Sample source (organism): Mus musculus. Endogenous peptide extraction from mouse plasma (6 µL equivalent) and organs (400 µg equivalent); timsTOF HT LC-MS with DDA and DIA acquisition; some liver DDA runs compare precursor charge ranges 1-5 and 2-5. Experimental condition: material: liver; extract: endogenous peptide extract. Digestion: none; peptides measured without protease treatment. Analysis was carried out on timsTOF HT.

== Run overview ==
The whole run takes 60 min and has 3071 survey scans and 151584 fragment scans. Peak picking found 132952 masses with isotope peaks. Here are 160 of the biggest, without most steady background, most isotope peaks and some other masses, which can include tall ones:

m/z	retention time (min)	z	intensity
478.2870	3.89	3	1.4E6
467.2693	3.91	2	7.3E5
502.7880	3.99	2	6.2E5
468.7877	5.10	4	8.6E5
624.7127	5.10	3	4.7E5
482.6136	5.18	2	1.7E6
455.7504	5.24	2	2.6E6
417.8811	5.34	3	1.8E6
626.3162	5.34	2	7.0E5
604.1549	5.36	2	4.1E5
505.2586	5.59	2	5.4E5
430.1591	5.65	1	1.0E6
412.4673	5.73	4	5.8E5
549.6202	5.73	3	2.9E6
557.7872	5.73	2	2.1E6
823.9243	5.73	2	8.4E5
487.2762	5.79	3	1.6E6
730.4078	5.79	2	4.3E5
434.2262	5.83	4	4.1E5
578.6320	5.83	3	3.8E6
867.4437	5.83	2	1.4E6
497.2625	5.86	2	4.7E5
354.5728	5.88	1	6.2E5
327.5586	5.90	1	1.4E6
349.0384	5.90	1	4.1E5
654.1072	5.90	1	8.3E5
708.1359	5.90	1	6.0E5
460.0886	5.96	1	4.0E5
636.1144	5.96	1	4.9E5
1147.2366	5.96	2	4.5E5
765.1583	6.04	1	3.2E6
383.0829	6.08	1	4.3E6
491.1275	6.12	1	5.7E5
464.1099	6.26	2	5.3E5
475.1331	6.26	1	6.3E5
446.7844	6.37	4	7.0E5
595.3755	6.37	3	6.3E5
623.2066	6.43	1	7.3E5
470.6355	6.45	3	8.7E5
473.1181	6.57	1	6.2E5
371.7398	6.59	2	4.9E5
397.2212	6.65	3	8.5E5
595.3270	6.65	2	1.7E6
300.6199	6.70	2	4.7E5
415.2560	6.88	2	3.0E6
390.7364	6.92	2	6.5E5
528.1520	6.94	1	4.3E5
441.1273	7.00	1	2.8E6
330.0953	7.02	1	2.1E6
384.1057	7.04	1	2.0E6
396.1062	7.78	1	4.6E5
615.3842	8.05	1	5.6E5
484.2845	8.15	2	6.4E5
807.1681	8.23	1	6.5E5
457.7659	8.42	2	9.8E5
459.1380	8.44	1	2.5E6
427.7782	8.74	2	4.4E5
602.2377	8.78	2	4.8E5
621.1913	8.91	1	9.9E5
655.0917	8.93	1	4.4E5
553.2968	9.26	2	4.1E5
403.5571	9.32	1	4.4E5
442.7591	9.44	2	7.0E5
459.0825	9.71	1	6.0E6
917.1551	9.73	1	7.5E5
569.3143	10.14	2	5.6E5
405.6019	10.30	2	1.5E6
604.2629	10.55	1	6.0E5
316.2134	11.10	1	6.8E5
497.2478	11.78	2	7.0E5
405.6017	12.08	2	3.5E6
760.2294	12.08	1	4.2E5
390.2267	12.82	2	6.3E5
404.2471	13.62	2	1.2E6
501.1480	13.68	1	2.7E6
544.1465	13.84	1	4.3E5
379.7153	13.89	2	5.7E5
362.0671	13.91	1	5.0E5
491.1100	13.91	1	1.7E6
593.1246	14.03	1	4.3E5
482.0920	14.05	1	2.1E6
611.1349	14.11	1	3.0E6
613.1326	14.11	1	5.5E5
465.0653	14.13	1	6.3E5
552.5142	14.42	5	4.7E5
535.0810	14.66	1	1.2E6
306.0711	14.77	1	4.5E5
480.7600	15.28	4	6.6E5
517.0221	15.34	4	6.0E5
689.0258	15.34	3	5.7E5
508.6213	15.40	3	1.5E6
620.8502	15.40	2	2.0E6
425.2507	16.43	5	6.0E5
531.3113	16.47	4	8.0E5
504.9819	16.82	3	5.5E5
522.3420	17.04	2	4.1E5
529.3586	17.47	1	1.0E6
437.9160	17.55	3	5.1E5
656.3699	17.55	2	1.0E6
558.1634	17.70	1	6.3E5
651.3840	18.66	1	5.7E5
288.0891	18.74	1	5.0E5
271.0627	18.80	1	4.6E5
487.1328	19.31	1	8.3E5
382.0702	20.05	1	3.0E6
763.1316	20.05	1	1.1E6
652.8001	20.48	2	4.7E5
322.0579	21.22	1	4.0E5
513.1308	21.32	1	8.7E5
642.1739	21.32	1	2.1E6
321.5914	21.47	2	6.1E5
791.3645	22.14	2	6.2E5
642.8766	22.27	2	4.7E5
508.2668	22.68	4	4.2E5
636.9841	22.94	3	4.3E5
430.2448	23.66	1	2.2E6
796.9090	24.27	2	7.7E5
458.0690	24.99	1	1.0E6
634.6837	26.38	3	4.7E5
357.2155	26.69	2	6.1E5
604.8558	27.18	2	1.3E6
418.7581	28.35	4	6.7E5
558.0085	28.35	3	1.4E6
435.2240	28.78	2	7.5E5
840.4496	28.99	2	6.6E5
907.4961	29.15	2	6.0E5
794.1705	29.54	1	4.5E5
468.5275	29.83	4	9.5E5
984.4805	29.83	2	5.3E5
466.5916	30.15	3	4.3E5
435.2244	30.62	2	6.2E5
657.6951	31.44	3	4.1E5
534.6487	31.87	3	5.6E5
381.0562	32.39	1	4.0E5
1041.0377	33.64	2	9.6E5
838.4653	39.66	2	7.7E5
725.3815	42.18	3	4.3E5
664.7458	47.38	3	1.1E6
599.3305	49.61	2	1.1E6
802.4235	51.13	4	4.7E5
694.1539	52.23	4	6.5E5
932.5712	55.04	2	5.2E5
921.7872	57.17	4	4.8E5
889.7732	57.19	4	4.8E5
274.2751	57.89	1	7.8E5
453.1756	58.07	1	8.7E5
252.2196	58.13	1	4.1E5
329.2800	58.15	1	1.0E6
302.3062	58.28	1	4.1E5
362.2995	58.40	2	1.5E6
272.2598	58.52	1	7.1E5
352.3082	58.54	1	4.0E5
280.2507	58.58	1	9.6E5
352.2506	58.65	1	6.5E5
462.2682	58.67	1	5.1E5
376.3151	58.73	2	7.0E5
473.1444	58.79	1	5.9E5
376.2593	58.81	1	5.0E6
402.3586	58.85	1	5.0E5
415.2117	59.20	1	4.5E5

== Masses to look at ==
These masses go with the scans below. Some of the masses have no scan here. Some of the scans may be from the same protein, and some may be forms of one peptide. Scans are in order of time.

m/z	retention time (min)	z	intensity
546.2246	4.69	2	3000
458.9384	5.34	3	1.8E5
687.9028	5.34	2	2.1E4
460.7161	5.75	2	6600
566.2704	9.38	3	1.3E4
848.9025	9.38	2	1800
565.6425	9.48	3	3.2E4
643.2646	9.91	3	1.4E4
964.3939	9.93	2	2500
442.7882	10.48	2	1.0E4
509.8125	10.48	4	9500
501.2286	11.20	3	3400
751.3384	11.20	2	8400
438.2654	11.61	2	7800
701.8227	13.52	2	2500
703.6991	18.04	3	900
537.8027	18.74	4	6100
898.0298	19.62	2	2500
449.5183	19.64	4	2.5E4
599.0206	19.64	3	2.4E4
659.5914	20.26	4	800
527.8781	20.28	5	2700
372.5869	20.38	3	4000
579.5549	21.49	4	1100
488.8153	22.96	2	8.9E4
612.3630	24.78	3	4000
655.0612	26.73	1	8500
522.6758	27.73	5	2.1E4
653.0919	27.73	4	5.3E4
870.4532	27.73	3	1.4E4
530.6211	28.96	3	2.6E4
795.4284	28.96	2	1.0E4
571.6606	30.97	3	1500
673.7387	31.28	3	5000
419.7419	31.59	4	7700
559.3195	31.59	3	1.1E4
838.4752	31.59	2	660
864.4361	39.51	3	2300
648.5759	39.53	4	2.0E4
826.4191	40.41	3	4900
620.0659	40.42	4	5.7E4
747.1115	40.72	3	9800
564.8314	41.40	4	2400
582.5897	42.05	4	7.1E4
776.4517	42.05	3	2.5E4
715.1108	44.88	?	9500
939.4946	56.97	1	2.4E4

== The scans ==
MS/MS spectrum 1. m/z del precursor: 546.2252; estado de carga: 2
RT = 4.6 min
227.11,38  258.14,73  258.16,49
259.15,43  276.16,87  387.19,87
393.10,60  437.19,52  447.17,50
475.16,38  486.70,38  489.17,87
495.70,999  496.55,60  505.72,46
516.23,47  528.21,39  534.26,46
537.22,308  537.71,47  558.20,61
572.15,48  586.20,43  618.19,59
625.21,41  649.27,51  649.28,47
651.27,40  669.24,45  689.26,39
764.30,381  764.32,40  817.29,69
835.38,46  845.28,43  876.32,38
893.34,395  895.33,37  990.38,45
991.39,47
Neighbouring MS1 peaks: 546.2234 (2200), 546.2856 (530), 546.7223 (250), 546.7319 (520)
ID: TPEDDEEEK (very high)
Fragment annotation: 495.70 y(8)^2; 893.34 y(7); 764.30 y(6); 537.22 precursor-18^2; 276.16 y(2); 387.19 y(3)-18; 258.14 y(2)-18; 558.20 b(5); 649.27 y(5); 447.17 y(7)^2; 537.71 precursor-17^2; 516.23 y(4)-18; 991.39 y(8)+i; 669.24 b(6)-18; 990.38 y(8); 586.20 int(PEDDE); 486.70 y(8)-18^2; 876.32 y(7)-17

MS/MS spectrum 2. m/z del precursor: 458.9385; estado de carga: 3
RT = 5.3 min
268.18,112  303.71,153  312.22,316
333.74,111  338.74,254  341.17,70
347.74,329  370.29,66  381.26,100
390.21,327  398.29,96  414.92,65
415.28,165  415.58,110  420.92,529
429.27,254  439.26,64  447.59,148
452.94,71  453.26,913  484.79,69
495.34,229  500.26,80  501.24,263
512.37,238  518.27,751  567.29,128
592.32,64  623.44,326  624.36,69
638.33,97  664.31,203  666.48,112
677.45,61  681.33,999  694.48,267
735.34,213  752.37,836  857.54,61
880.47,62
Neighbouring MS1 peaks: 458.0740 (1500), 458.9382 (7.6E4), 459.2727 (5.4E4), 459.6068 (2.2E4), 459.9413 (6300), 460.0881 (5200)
ID: KRLPKAYQTRN (very high)
Fragment annotation: 681.33 y(5); 453.26 precursor-17^3; 752.37 y(6); 518.27 y(4); 347.74 b(6)^2; 390.21 y(3); 623.44 b(5); 312.22 b(5)^2; 694.48 b(6); 501.24 y(4)-17; 338.74 b(6)-18^2; 429.27 b(7)^2; 495.34 b(4); 735.34 y(6)-17; 664.31 y(5)-17; 303.71 b(5)-17^2; 666.48 a(6); 268.18 b(2)-17; 381.26 b(3)-17; 398.29 b(3); 500.26 y(4)-18; 452.94 precursor-18^3; 341.17 y(5)^2; 484.79 b(8)-17^2; 370.29 a(3); 880.47 y(7); 857.54 b(7); 677.45 b(6)-17

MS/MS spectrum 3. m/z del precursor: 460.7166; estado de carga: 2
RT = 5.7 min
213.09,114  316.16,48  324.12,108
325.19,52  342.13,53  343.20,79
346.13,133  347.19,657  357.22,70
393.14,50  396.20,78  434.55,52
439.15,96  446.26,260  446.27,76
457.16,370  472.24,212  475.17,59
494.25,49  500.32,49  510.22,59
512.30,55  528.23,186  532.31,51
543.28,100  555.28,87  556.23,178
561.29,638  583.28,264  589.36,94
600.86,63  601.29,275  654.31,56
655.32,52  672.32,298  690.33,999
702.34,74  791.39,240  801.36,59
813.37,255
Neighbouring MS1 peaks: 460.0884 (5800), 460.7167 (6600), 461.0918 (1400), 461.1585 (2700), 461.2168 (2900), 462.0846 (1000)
ID: ETEDVKEA (very high)
Fragment annotation: 690.33 y(6); 347.19 y(3); 561.29 y(5); 457.16 b(4)-18; 672.32 y(6)-18; 446.26 y(4); 813.37 b(7)-18; 791.39 y(7); 472.24 int(EDVK); 556.23 b(5)-18; 346.13 int(TED); 213.09 b(2)-18; 543.28 y(5)-18; 396.20 y(7)^2; 702.34 b(6); 357.22 int(VKE); 475.17 b(4); 342.13 b(3)-18

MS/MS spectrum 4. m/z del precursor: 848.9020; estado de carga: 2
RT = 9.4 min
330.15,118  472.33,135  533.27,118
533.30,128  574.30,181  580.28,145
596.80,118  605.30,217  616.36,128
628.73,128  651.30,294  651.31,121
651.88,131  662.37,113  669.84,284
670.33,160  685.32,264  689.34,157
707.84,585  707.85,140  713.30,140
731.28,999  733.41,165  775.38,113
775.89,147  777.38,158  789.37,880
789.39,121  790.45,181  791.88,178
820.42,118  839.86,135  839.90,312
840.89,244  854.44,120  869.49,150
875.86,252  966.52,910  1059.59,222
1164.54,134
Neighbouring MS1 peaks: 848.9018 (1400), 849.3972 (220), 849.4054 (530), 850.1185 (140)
ID: DSGVEQDPHAKHLYT (very high)
Fragment annotation: 731.28 b(7); 966.52 y(8); 789.37 b(14)^2; 707.84 b(13)^2; 839.90 precursor-18^2; 651.30 b(12)^2; 605.30 y(10)^2; 1164.54 b(11); 533.27 y(4); 596.80 y(10)-17^2

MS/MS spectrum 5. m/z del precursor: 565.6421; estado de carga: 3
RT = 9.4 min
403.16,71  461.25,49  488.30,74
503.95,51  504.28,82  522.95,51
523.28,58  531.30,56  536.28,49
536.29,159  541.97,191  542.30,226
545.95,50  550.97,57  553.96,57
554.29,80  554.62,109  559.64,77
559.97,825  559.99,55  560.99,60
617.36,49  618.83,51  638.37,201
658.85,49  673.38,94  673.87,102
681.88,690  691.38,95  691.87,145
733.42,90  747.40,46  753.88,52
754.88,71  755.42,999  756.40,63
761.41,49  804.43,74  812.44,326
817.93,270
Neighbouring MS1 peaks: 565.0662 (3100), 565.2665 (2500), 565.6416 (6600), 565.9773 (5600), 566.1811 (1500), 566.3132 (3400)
ID: ANFSWNKRTRVSTK (high)
Fragment annotation: 755.42 y(12)^2; 559.97 precursor-17^3; 681.88 y(11)^2; 812.44 y(13)^2; 542.30 y(13)^3+i; 638.37 y(10)^2; 541.97 y(13)^3; 673.38 y(11)-17^2; 504.28 y(12)^3+i; 559.64 precursor-18^3; 488.30 y(8)^2; 403.16 b(4)-17; 503.95 y(12)^3

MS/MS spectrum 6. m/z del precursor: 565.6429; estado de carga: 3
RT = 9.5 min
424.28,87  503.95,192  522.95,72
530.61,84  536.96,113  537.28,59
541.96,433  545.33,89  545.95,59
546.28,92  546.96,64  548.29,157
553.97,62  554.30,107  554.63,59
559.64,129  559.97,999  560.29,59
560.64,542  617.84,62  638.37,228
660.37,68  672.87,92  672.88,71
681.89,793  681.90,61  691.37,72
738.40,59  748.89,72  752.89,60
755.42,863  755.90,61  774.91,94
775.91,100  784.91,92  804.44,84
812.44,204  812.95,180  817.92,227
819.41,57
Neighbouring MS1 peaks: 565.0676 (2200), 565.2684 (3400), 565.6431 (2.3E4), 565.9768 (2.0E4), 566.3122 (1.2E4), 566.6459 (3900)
Same precursor as scan 5 and at about the same time. The peaks in common include that scan's y(10)^2, y(11)^2, y(12)^2, y(12)^3, y(13)^2 and y(13)^3.
ID: ANFSWNKRTRVSTK (high)
Fragment annotation: 559.97 precursor-17^3; 755.42 y(12)^2; 681.89 y(11)^2; 541.96 y(13)^3; 638.37 y(10)^2; 812.44 y(13)^2; 503.95 y(12)^3; 559.64 precursor-18^3; 545.33 y(9)^2; 672.88 y(11)-18^2

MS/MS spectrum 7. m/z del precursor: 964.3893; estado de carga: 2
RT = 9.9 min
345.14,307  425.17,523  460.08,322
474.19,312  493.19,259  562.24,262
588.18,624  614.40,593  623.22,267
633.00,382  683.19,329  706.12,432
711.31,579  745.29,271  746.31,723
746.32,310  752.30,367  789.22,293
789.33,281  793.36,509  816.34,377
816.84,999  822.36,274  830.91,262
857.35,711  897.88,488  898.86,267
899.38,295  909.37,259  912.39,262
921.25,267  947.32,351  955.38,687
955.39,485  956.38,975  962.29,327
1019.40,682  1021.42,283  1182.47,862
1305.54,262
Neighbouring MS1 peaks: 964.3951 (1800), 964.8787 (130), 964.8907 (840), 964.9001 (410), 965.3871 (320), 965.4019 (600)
ID: TNEYDGHTTYPSHQYD (high)
Fragment annotation: 1182.47 b(10); 746.31 y(6); 1019.40 b(9); 425.17 y(3); 897.88 b(15)^2; 955.39 precursor-18^2; 816.34 b(14)^2; 752.30 b(13)^2; 345.14 b(3); 623.22 b(5); 1305.54 y(11); 909.37 y(7)

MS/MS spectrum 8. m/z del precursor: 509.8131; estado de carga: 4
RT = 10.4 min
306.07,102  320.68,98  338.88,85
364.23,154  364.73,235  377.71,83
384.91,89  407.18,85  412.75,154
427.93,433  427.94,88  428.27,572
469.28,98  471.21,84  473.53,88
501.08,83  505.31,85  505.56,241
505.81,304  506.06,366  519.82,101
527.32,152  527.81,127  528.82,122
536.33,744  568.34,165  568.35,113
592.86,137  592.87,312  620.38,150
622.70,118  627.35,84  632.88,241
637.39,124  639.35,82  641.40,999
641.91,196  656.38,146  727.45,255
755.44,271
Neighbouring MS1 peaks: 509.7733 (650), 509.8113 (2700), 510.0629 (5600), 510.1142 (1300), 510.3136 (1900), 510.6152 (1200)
ID: KLREEVPLGQSIARRRK (high)
Fragment annotation: 641.40 y(11)^2; 536.33 y(9)^2; 428.27 y(11)^3+i; 427.93 y(11)^3; 506.06 precursor-17^4+2i; 592.87 y(10)^2; 505.81 precursor-17^4+i; 755.44 b(6); 727.45 a(6); 505.56 precursor-17^4; 632.88 y(11)-17^2; 527.32 y(9)-18^2; 656.38 b(5); 527.81 y(9)-17^2; 338.88 y(8)^3; 505.31 precursor-18^4; 639.35 b(5)-17

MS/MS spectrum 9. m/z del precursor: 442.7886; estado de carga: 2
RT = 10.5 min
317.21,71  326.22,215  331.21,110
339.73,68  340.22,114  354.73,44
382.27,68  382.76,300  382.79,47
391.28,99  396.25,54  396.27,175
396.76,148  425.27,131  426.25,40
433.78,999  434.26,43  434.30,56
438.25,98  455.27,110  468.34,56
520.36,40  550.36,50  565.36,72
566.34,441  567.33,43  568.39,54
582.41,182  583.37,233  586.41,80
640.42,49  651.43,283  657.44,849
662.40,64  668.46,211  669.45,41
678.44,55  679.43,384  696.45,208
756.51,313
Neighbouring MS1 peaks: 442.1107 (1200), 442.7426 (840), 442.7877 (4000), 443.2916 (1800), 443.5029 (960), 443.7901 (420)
ID: QVARKLLG (very high)
Fragment annotation: 433.78 precursor-18^2; 657.44 y(6); 566.34 b(5)-17; 679.43 b(6)-17; 756.51 y(7); 583.37 b(5); 668.46 a(6); 696.45 b(6); 396.27 b(7)-18^2; 396.76 b(7)-17^2; 340.22 b(6)-17^2; 455.27 b(4); 438.25 b(4)-17; 586.41 y(5); 565.36 b(5)-18; 339.73 b(6)-18^2; 678.44 b(6)-18; 640.42 y(6)-17

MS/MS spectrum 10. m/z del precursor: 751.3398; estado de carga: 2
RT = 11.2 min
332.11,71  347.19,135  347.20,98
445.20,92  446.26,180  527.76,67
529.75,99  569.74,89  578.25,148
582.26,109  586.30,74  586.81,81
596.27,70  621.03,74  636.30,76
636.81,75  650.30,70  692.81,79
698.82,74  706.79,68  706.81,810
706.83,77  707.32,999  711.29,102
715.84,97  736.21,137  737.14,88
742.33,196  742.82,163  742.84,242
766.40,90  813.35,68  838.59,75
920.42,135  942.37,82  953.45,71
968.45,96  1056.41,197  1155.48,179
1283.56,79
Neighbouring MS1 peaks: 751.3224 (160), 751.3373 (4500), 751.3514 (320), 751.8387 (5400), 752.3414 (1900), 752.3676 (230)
Against scan 3, the neutral mass is about 581.25 Da heavier. The peaks in common include that scan's y(3) and y(4). Shifted by that mass: that scan's b(4) to 1056.41 (b(9) here), b(6) to 1283.56 (b(11) here).
ID: DDTLHETEDVKEA (very high)
Fragment annotation: 707.32 b(12)^2+i; 706.81 b(12)^2; 1056.41 b(9); 742.33 precursor-18^2; 446.26 y(4); 1155.48 b(10); 742.82 precursor-17^2; 578.25 b(10)^2; 920.42 y(8); 582.26 b(5); 711.29 b(6); 347.20 y(3); 445.20 b(4); 1283.56 b(11); 636.30 y(11)^2; 332.11 b(3)

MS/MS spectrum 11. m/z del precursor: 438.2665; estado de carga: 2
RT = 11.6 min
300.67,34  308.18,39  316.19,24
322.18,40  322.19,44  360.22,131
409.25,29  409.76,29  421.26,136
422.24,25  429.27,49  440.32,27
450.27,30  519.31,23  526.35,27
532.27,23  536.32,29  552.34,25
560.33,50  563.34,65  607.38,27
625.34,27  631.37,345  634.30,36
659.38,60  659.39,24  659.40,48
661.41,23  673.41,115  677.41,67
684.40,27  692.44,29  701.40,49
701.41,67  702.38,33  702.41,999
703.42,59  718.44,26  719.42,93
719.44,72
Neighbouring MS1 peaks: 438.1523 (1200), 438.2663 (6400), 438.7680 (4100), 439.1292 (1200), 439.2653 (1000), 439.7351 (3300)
ID: GVAARVFR (very high)
Fragment annotation: 702.41 y(6)-17; 631.37 y(5)-17; 421.26 y(3); 360.22 y(6)^2; 719.44 y(6); 701.41 b(7); 560.33 y(4)-17; 429.27 precursor-18^2; 322.19 y(2); 409.76 y(7)^2; 536.32 b(6)-18; 684.40 b(7)-17; 316.19 y(5)-17^2

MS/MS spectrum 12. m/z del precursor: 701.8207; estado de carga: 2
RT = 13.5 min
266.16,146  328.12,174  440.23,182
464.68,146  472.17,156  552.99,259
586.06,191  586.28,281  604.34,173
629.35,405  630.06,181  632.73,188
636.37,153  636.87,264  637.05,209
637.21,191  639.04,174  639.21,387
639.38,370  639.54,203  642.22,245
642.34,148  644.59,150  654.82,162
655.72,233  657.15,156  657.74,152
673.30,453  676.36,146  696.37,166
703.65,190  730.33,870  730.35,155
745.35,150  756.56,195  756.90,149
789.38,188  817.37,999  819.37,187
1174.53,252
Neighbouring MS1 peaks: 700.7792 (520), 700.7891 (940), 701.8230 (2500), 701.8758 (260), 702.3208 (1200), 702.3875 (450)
ID: VEEDLSPEEAER (high)
Fragment annotation: 817.37 y(7); 730.33 y(6); 673.30 b(6); 586.28 b(5); 1174.53 y(10)

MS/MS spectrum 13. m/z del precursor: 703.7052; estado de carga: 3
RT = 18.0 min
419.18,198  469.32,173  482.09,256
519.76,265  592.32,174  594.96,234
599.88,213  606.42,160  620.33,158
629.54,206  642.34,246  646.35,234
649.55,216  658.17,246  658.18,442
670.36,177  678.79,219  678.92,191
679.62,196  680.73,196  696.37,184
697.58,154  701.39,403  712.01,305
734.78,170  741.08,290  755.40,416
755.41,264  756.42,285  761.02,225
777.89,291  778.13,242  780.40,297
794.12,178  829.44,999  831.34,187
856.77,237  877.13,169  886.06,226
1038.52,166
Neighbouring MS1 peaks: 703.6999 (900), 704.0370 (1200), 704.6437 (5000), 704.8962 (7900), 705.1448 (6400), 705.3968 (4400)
ID: RQLEVEPEGLEPEAEKQK (low)
Fragment annotation: 829.44 y(7); 780.40 b(14)-18^2; 519.76 b(9)^2; 755.41 b(6); 1038.52 b(9)

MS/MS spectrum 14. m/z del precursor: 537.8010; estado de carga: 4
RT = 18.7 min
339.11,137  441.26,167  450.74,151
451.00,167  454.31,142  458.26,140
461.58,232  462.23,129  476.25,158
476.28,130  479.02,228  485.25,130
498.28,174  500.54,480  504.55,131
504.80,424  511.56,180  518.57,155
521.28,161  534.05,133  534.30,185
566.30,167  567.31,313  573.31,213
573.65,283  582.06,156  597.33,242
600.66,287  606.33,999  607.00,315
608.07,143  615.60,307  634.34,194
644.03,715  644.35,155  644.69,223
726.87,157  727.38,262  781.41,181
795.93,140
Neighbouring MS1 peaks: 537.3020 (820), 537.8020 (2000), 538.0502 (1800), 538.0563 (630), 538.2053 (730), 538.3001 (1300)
ID: RGAVGGTFDRLHNAHKVLLS (high)
Fragment annotation: 606.33 b(17)^3; 644.03 b(18)^3; 573.31 b(16)^3; 634.34 b(12)^2; 498.28 b(6); 441.26 b(5); 726.87 b(14)^2

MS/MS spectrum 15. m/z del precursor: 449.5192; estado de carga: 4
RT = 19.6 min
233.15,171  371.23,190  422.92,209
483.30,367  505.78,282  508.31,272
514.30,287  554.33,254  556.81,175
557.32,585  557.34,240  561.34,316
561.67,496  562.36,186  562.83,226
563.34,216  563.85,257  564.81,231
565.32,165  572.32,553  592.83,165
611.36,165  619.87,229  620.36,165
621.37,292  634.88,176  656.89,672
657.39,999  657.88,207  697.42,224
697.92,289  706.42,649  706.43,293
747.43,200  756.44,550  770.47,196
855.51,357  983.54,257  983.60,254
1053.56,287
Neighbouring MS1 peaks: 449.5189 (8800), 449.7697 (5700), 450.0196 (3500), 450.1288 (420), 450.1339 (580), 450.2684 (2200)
ID: [Acetyl]-AAAKVALTKRADPAELK (very high)
Fragment annotation: 657.39 y(12)^2+i; 656.89 y(12)^2; 706.42 y(13)^2; 561.67 y(16)^3+i; 483.30 b(5); 561.34 y(16)^3; 621.37 y(11)^2; 697.92 y(13)-18^2+i; 514.30 y(9)^2; 554.33 b(6); 557.34 y(5); 619.87 b(12)^2; 697.42 y(13)-18^2; 770.47 y(14)^2; 371.23 y(3)-18; 562.36 b(11)^2; 611.36 b(12)-17^2

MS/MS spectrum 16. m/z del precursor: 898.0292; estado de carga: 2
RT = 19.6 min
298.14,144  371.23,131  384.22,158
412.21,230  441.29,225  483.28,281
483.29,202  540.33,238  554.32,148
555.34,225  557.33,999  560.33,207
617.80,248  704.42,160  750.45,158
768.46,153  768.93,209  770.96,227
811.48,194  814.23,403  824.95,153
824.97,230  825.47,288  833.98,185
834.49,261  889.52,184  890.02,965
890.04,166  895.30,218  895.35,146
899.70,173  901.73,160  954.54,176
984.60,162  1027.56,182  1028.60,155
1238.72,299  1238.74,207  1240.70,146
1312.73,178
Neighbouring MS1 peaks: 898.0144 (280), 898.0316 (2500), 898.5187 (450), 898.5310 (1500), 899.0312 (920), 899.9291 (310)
The same neutral mass as scan 15, in a different charge state and at about the same time. Recurring here: scan 15's b(5), b(6) and y(5).
ID: [Acetyl]-AAAKVALTKRADPAELK (high)
Fragment annotation: 557.33 y(5); 1238.72 b(12); 825.47 b(16)^2+i; 824.97 b(16)^2; 483.29 b(5); 889.52 precursor-17^2; 1312.73 y(12); 384.22 b(4); 750.45 b(8)-18; 768.46 b(8); 554.32 b(6); 371.23 y(3)-18

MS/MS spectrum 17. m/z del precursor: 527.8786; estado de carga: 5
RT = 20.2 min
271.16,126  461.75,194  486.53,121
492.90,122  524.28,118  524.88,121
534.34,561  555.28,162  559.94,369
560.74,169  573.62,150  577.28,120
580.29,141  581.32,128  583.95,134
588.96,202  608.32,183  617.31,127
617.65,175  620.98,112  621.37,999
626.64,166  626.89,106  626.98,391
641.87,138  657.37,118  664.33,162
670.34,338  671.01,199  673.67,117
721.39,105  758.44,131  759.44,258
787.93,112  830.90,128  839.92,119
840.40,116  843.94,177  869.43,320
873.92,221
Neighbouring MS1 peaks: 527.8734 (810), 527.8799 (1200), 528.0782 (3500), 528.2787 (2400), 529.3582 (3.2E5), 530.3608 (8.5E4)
ID: RGGEKVGEHNGGRDLDSLHSFVLR (high)
Fragment annotation: 621.37 y(5); 534.34 y(4); 559.94 b(16)^3; 670.34 y(18)^3; 873.92 b(17)-18^2; 588.96 b(17)^3; 608.32 y(16)^3; 626.64 b(18)^3; 758.44 y(6); 830.90 b(16)-17^2; 524.28 precursor-18^5

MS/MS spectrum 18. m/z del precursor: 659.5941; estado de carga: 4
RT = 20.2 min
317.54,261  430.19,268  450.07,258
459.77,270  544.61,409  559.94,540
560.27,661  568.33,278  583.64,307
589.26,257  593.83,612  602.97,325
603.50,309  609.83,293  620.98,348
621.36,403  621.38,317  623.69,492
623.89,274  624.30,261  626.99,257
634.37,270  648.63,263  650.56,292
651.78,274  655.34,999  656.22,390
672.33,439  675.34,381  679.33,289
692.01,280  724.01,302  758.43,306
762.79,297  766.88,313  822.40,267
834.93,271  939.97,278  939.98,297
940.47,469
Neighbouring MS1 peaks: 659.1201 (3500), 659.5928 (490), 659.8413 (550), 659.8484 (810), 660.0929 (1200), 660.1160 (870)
The same neutral mass as scan 17, in a different charge state and at about the same time. The peaks in common include that scan's b(16)^3, y(5) and y(6).
ID: RGGEKVGEHNGGRDLDSLHSFVLR (low)
Fragment annotation: 655.34 precursor-17^4; 560.27 b(16)^3+i; 593.83 y(10)^2; 559.94 b(16)^3; 672.33 b(19)^3; 621.36 y(5); 758.43 y(6); 834.93 y(15)-17^2

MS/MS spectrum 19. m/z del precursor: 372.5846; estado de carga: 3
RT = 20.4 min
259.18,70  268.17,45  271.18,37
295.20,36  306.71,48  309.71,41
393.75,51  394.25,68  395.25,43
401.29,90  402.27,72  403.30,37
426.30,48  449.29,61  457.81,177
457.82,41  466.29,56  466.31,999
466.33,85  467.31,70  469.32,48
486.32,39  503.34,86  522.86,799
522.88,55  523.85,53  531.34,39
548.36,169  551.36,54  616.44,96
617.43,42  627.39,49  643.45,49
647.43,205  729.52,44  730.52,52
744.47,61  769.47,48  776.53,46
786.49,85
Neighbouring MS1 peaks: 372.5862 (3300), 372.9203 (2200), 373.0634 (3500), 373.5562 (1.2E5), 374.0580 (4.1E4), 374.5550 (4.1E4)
ID: ALKRVFLLR (very high)
Fragment annotation: 466.31 y(7)^2; 522.86 y(8)^2; 647.43 y(5); 457.81 y(7)-17^2; 548.36 y(4); 401.29 y(3); 402.27 y(6)^2; 551.36 b(5)-17; 393.75 y(6)-17^2; 469.32 b(4); 271.18 y(2)-17

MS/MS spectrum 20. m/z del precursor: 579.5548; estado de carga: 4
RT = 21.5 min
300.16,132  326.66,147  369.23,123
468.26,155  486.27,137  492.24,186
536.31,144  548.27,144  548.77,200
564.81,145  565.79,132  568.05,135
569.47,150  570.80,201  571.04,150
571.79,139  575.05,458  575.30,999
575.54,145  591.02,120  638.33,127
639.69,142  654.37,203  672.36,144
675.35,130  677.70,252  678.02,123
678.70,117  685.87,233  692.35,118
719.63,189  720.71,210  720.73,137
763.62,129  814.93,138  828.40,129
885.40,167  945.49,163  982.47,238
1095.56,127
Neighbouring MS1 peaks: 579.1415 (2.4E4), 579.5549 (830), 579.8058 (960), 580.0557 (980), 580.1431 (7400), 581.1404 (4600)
ID: QIRQQQYKFLPSELRDEH (high)
Fragment annotation: 575.30 precursor-17^4; 575.05 precursor-18^4; 677.70 b(16)^3; 982.47 y(8); 685.87 y(11)^2; 720.71 b(17)^3; 654.37 b(5); 885.40 y(7); 945.49 b(7); 326.66 y(5)-17^2; 548.27 y(9)^2; 814.93 b(13)-18^2; 486.27 int(SELR); 1095.56 y(9)

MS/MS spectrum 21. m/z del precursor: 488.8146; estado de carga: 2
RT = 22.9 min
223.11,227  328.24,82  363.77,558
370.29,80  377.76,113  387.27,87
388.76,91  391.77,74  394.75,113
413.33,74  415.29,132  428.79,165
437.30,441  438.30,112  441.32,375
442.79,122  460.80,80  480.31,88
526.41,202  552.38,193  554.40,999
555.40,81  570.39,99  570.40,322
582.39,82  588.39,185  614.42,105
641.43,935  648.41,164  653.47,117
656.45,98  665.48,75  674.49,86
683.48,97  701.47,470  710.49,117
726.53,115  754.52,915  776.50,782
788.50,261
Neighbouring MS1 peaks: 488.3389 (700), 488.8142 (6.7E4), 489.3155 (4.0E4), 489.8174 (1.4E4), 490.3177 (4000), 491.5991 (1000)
ID: TVKKIAIFG (very high)
Fragment annotation: 641.43 b(6); 754.52 b(7); 776.50 y(7); 441.32 int(KKIA); 570.40 b(5); 223.11 y(2); 552.38 b(5)-18; 648.41 y(6); 442.79 b(8)-17^2; 377.76 b(7)^2; 438.30 y(8)^2; 388.76 y(7)^2

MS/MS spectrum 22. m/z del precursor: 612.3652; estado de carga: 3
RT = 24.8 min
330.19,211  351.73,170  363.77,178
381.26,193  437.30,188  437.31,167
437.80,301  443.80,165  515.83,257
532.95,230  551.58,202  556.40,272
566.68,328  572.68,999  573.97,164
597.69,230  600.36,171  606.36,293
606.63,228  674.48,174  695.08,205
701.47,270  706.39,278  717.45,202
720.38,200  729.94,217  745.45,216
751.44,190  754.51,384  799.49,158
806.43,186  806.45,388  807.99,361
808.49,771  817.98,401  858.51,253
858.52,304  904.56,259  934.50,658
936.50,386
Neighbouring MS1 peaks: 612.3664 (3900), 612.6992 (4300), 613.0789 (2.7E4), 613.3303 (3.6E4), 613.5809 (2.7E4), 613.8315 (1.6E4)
ID: TVKKIAIFGATGRTGLTT (high)
Fragment annotation: 934.50 y(10); 817.98 y(16)^2; 754.51 b(7); 807.99 b(16)^2; 606.36 precursor-18^3; 858.51 b(17)^2; 751.44 b(15)^2; 806.43 y(8); 799.49 b(16)-17^2

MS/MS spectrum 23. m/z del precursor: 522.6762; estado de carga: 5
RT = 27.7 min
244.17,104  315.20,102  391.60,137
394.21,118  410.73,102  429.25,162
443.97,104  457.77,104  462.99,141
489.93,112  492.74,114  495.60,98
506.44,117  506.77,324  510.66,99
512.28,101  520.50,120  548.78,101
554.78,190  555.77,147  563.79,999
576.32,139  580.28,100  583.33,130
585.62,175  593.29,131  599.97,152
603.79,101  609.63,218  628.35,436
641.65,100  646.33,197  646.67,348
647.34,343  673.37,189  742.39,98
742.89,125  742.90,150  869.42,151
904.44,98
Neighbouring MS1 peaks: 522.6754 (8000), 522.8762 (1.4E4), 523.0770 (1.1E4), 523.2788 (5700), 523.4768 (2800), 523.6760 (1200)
ID: KEWLRSPDNPMNQRALPFNAPK (high)
Fragment annotation: 563.79 b(9)^2; 628.35 y(11)^2; 646.67 b(16)^3+i; 506.77 b(8)^2; 646.33 b(16)^3; 554.78 b(9)-18^2; 673.37 y(6); 429.25 y(4); 576.32 y(5); 742.89 y(13)^2+i; 244.17 y(2); 315.20 y(3); 603.79 b(10)-17^2; 742.39 y(13)^2

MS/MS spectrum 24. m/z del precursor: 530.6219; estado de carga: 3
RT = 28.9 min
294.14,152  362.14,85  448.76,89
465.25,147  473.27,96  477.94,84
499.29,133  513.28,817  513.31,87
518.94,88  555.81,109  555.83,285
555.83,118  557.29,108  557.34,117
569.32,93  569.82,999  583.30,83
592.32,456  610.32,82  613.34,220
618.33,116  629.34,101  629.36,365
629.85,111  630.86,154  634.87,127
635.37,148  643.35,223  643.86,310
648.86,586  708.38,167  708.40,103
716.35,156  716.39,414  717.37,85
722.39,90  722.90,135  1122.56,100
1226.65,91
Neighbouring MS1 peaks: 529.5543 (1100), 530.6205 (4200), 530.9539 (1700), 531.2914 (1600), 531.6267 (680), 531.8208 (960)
ID: ASPVLLAHHEQLFQ (high)
Fragment annotation: 648.86 b(12)^2; 592.32 b(11)^2; 716.39 y(12)^2; 294.14 y(2); 618.33 y(10)^2; 1122.56 y(9); 722.39 b(13)^2; 583.30 b(11)-18^2

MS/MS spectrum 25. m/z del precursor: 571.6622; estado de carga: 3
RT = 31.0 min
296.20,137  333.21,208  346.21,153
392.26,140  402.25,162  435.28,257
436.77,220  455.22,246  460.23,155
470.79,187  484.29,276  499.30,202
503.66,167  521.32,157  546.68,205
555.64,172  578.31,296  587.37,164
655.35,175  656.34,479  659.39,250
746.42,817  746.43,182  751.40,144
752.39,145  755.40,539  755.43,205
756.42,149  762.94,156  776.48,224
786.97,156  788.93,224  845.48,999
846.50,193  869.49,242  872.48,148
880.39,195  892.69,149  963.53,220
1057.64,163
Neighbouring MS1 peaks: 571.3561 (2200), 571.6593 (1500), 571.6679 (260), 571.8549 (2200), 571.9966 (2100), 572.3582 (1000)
ID: TRSDPVVIVSAARTAIG (high)
Fragment annotation: 845.48 y(9); 746.42 y(8); 755.40 b(7); 656.34 b(6); 484.29 b(9)^2; 659.39 y(7); 499.30 y(5)-18; 1057.64 y(11); 762.94 b(15)^2; 296.20 int(PVV)

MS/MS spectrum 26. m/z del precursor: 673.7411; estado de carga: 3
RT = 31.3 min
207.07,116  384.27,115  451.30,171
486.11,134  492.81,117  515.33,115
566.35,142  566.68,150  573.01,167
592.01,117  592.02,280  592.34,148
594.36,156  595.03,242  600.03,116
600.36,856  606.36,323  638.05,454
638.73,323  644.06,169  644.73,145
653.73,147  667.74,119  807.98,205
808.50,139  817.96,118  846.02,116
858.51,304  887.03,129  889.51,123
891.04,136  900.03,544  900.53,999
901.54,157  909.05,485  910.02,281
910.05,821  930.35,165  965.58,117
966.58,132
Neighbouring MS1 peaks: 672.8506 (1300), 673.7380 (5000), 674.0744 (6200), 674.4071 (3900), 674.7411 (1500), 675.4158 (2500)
Relative to scan 22, the neutral mass is about 184.13 Da heavier. Recurring here: scan 22's b(16)^2 and b(17)^2. Moved by the same mass, divided by the ion's charge: that scan's y(16)^2 to 910.05 (y(18)^2 here).
ID: TVKKIAIFGATGRTGLTTLA (high)
Fragment annotation: 900.53 b(18)-17^2; 910.05 y(18)^2; 900.03 b(18)-18^2; 909.05 b(18)^2; 858.51 b(17)^2; 807.98 b(16)^2; 451.30 b(8)^2; 901.54 y(18)-17^2; 594.36 b(12)^2; 889.51 y(9); 667.74 precursor-18^3; 965.58 b(19)^2; 515.33 b(10)^2

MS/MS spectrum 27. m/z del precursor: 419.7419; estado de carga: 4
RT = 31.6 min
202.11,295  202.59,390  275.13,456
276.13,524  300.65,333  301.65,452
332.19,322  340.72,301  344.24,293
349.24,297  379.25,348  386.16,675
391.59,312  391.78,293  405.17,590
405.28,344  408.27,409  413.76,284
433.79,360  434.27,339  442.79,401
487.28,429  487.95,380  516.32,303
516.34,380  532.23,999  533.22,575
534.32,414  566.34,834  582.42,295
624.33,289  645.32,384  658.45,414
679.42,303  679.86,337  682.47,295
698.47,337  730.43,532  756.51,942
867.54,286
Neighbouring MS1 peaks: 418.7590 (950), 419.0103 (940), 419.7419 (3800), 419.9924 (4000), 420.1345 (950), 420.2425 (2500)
ID: HHEQLFQVARKLLG (high)
Fragment annotation: 532.23 b(4); 756.51 y(7); 275.13 b(2); 442.79 y(8)^2; 645.32 b(5); 434.27 y(8)-17^2; 516.32 y(9)^2; 867.54 y(8)-17

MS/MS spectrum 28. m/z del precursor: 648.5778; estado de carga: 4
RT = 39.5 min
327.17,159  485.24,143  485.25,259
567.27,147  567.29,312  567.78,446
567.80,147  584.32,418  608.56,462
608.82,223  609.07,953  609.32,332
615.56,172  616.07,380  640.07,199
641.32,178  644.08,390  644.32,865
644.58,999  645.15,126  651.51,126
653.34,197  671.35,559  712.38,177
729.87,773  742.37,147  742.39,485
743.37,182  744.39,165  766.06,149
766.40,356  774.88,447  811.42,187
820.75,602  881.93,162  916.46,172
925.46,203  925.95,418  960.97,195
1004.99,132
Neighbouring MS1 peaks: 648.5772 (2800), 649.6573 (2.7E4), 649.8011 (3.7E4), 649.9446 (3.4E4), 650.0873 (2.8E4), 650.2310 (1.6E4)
ID: [Acetyl]-AGRSAVSASSKWLDGFRKWYYN (high)
Fragment annotation: 644.58 precursor-17^4+i; 644.32 precursor-17^4; 729.87 b(14)^2; 671.35 b(7); 742.39 b(8); 925.95 y(14)^2+i; 584.32 b(6); 644.08 precursor-18^4; 766.40 b(20)^3+i; 567.29 b(6)-17; 925.46 y(14)^2; 653.34 b(7)-18; 960.97 y(15)^2; 811.42 b(9)-18; 916.46 b(10); 881.93 y(13)^2; 327.17 b(3); 766.06 b(20)^3; 567.27 y(8)^2; 485.24 b(5)

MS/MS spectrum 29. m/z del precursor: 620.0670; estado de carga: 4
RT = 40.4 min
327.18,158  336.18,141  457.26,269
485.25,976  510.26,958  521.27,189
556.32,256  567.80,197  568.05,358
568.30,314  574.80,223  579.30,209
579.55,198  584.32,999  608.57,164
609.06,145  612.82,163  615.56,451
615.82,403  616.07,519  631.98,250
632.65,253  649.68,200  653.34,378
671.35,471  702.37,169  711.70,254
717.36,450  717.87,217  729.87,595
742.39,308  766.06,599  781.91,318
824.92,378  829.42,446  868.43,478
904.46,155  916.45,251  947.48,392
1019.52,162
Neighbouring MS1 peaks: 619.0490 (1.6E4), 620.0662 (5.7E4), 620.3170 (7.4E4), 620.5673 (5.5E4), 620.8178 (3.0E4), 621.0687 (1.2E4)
Against scan 28, the neutral mass is about 114.04 Da lighter. The peaks in common include that scan's b(3), b(5), b(6), b(7), b(8), b(10), b(14)^2 and b(20)^3. Shifted by that mass, divided by the ion's charge: scan 28's y(8)^2 to 510.26 (y(7)^2 here), y(13)^2 to 824.92 (y(12)^2 here), y(14)^2 to 868.43 (y(13)^2 here).
ID: [Acetyl]-AGRSAVSASSKWLDGFRKWYY (very high)
Fragment annotation: 584.32 b(6); 485.25 b(5); 510.26 y(7)^2; 766.06 b(20)^3; 729.87 b(14)^2; 868.43 y(13)^2; 671.35 b(7); 615.56 precursor-18^4; 717.36 y(10)^2; 829.42 b(9); 615.82 b(12)^2; 947.48 y(15)^2; 653.34 b(7)-18; 824.92 y(12)^2; 742.39 b(8); 457.26 a(5); 556.32 a(6); 711.70 b(19)^3; 916.45 b(10); 631.98 y(15)^3; 579.30 y(13)^3; 649.68 b(18)^3; 521.27 y(11)^3; 1019.52 y(7); 327.18 b(3); 336.18 b(7)^2

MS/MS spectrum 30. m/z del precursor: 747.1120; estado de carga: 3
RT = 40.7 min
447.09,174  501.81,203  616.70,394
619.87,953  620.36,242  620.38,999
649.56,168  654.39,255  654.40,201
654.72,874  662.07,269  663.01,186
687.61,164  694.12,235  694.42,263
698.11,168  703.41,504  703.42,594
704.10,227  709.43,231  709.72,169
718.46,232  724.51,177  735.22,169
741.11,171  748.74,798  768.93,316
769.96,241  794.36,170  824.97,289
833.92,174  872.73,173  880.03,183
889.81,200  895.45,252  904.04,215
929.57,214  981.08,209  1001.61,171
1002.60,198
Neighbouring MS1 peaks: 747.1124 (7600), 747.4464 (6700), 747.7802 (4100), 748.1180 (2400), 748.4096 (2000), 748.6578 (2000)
Relative to scan 15, the neutral mass is about 444.27 Da heavier. The peaks in common include that scan's b(12)^2. Moved by the same mass, divided by the ion's charge: scan 15's y(5) to 1001.61 (y(9) here), y(16)^3 to 709.43 (y(20)^3 here).
ID: [Acetyl]-AAAKVALTKRADPAELKAIFL (low)
Fragment annotation: 619.87 b(12)^2; 824.97 b(16)^2; 662.07 y(18)^3; 709.43 y(20)^3; 981.08 b(19)^2; 880.03 b(17)-18^2; 741.11 precursor-18^3; 1001.61 y(9)

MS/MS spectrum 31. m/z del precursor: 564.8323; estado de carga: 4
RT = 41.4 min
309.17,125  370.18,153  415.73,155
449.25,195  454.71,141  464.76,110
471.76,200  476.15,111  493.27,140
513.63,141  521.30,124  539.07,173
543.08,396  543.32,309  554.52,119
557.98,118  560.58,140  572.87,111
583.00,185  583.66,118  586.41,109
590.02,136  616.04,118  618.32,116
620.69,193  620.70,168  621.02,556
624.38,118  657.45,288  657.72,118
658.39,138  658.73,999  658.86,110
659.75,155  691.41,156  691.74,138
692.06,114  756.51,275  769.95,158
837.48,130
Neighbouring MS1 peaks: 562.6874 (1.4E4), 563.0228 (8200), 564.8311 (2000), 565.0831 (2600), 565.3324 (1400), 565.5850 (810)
Relative to scan 9, this peptide measures about 1371.74 Da heavier. The peaks in common include that scan's y(5), y(6) and y(7).
ID: SPVLLAHHEQLFQVARKLLG (high)
Fragment annotation: 543.08 y(19)^4; 543.32 y(19)^4+i; 657.45 y(6); 756.51 y(7); 620.69 y(16)^3; 583.00 y(15)^3; 769.95 y(13)^2; 691.41 y(18)^3; 513.63 y(13)^3; 560.58 precursor-17^4; 658.39 y(17)^3; 837.48 b(8)-18; 572.87 y(10)^2; 586.41 y(5)

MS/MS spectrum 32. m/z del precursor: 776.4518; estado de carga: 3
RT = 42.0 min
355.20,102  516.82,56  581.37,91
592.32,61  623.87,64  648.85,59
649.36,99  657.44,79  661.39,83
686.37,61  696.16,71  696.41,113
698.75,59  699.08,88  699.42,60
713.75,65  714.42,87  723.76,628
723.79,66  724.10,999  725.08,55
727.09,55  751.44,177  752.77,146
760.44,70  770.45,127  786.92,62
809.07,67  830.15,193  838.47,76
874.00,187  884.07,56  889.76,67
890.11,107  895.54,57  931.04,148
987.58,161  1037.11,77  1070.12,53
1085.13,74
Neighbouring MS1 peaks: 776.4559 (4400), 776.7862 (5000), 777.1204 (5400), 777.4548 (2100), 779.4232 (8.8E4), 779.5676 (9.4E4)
Compared with scan 24, this peptide measures about 737.49 Da heavier. The peaks in common include scan 24's b(11)^2 and b(12)^2. Shifted by that mass, divided by the ion's charge: scan 24's y(12)^2 to 1085.13 (y(19)^2 here).
ID: ASPVLLAHHEQLFQVARKLLG (high)
Fragment annotation: 724.10 y(19)^3+i; 723.76 y(19)^3; 874.00 y(15)^2; 752.77 y(20)^3; 770.45 precursor-18^3; 355.20 b(4); 581.37 b(6); 657.44 y(6); 838.47 y(14)^2; 1085.13 y(19)^2; 592.32 b(11)^2; 648.85 b(12)^2; 1070.12 b(19)^2

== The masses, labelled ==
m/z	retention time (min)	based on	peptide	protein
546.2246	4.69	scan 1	TPEDDEEEK	Spg7
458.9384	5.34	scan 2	KRLPKAYQTRN	Coasy
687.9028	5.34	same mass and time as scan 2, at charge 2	KRLPKAYQTRN	Coasy
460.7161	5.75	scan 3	ETEDVKEA	Uqcrb
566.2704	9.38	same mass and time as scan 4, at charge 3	DSGVEQDPHAKHLYT	Txndc5
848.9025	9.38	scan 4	DSGVEQDPHAKHLYT	Txndc5
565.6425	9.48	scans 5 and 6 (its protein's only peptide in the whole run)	ANFSWNKRTRVSTK	Ndufs4 (rests on one peptide)
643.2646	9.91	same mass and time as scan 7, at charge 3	TNEYDGHTTYPSHQYD	Blvrb
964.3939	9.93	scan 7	TNEYDGHTTYPSHQYD	Blvrb
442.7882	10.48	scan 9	QVARKLLG	Prodh
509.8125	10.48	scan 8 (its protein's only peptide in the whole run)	KLREEVPLGQSIARRRK	Rnf31 (rests on one peptide)
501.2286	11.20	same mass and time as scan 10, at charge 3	DDTLHETEDVKEA	Uqcrb
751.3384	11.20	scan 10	DDTLHETEDVKEA	Uqcrb
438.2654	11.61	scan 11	GVAARVFR	Slc25a13
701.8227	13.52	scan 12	VEEDLSPEEAER	Prodh
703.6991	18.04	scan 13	RQLEVEPEGLEPEAEKQK (uncertain)	Lonp1, if the peptide is right
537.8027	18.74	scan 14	RGAVGGTFDRLHNAHKVLLS	Coasy
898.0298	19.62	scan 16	[Acetyl]-AAAKVALTKRADPAELK	Slc25a13
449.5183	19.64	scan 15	[Acetyl]-AAAKVALTKRADPAELK	Slc25a13
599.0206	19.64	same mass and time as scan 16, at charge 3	[Acetyl]-AAAKVALTKRADPAELK	Slc25a13
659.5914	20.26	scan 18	RGGEKVGEHNGGRDLDSLHSFVLR (uncertain)	Txndc5, if the peptide is right
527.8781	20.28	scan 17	RGGEKVGEHNGGRDLDSLHSFVLR	Txndc5
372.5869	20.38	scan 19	ALKRVFLLR	Prodh
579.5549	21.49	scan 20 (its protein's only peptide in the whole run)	QIRQQQYKFLPSELRDEH	Tln1 (rests on one peptide)
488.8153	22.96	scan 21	TVKKIAIFG	Blvrb
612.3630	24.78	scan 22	TVKKIAIFGATGRTGLTT	Blvrb
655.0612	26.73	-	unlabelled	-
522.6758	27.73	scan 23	KEWLRSPDNPMNQRALPFNAPK	Ccdc124
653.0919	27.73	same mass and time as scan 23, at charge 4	KEWLRSPDNPMNQRALPFNAPK	Ccdc124
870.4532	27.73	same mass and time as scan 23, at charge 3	KEWLRSPDNPMNQRALPFNAPK	Ccdc124
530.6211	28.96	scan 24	ASPVLLAHHEQLFQ	Prodh
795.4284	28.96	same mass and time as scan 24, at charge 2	ASPVLLAHHEQLFQ	Prodh
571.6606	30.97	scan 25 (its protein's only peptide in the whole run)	TRSDPVVIVSAARTAIG	Acat3 (rests on one peptide)
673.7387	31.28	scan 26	TVKKIAIFGATGRTGLTTLA	Blvrb
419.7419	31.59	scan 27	HHEQLFQVARKLLG	Prodh
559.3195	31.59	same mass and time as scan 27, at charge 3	HHEQLFQVARKLLG	Prodh
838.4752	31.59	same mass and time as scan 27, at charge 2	HHEQLFQVARKLLG	Prodh
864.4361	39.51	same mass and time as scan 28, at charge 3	[Acetyl]-AGRSAVSASSKWLDGFRKWYYN	Uqcrb
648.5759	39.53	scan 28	[Acetyl]-AGRSAVSASSKWLDGFRKWYYN	Uqcrb
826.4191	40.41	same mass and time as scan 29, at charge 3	[Acetyl]-AGRSAVSASSKWLDGFRKWYY	Uqcrb
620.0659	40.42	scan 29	[Acetyl]-AGRSAVSASSKWLDGFRKWYY	Uqcrb
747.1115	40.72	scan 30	[Acetyl]-AAAKVALTKRADPAELKAIFL (uncertain)	Slc25a13, if the peptide is right
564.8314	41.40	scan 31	SPVLLAHHEQLFQVARKLLG	Prodh
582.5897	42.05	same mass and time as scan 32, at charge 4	ASPVLLAHHEQLFQVARKLLG	Prodh
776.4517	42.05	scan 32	ASPVLLAHHEQLFQVARKLLG	Prodh
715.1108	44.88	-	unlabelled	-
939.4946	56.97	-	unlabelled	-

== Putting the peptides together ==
- Scans 2 and 14: 2 peptides of Bifunctional coenzyme A synthase (Coasy, Q9DBL7). These scans cover residues 192-211 and 553-563 of its 563 residues.
- Scans 3, 10, 28 and 29: 4 peptides of Cytochrome b-c1 complex subunit 7 (Uqcrb, Q9D855). These scans cover residues 2-23 and 35-47 of its 111 residues.
- Scans 4 and 17: 2 peptides of Thioredoxin domain-containing protein 5 (Txndc5, Q91W90). These scans cover residues 39-53 and 388-411 of its 417 residues. Scan 18 may belong here too.
- Scans 7, 21, 22 and 26: 4 peptides of Flavin reductase (NADPH) (Blvrb, Q923D2). These scans cover residues 2-21 and 191-206 of its 206 residues.
- Scans 9, 12, 19, 24, 27, 31 and 32: 7 peptides of Proline dehydrogenase 1, mitochondrial (Prodh, Q9WU79). These scans cover residues 2-10, 80-100 and 145-156 of its 599 residues.
- Scans 11, 15 and 16: 2 peptides of Electrogenic aspartate/glutamate antiporter SLC25A13, mitochondrial (Slc25a13, Q9QXX4). These scans cover residues 2-18 and 582-589 of its 676 residues. Scan 30 may belong here too.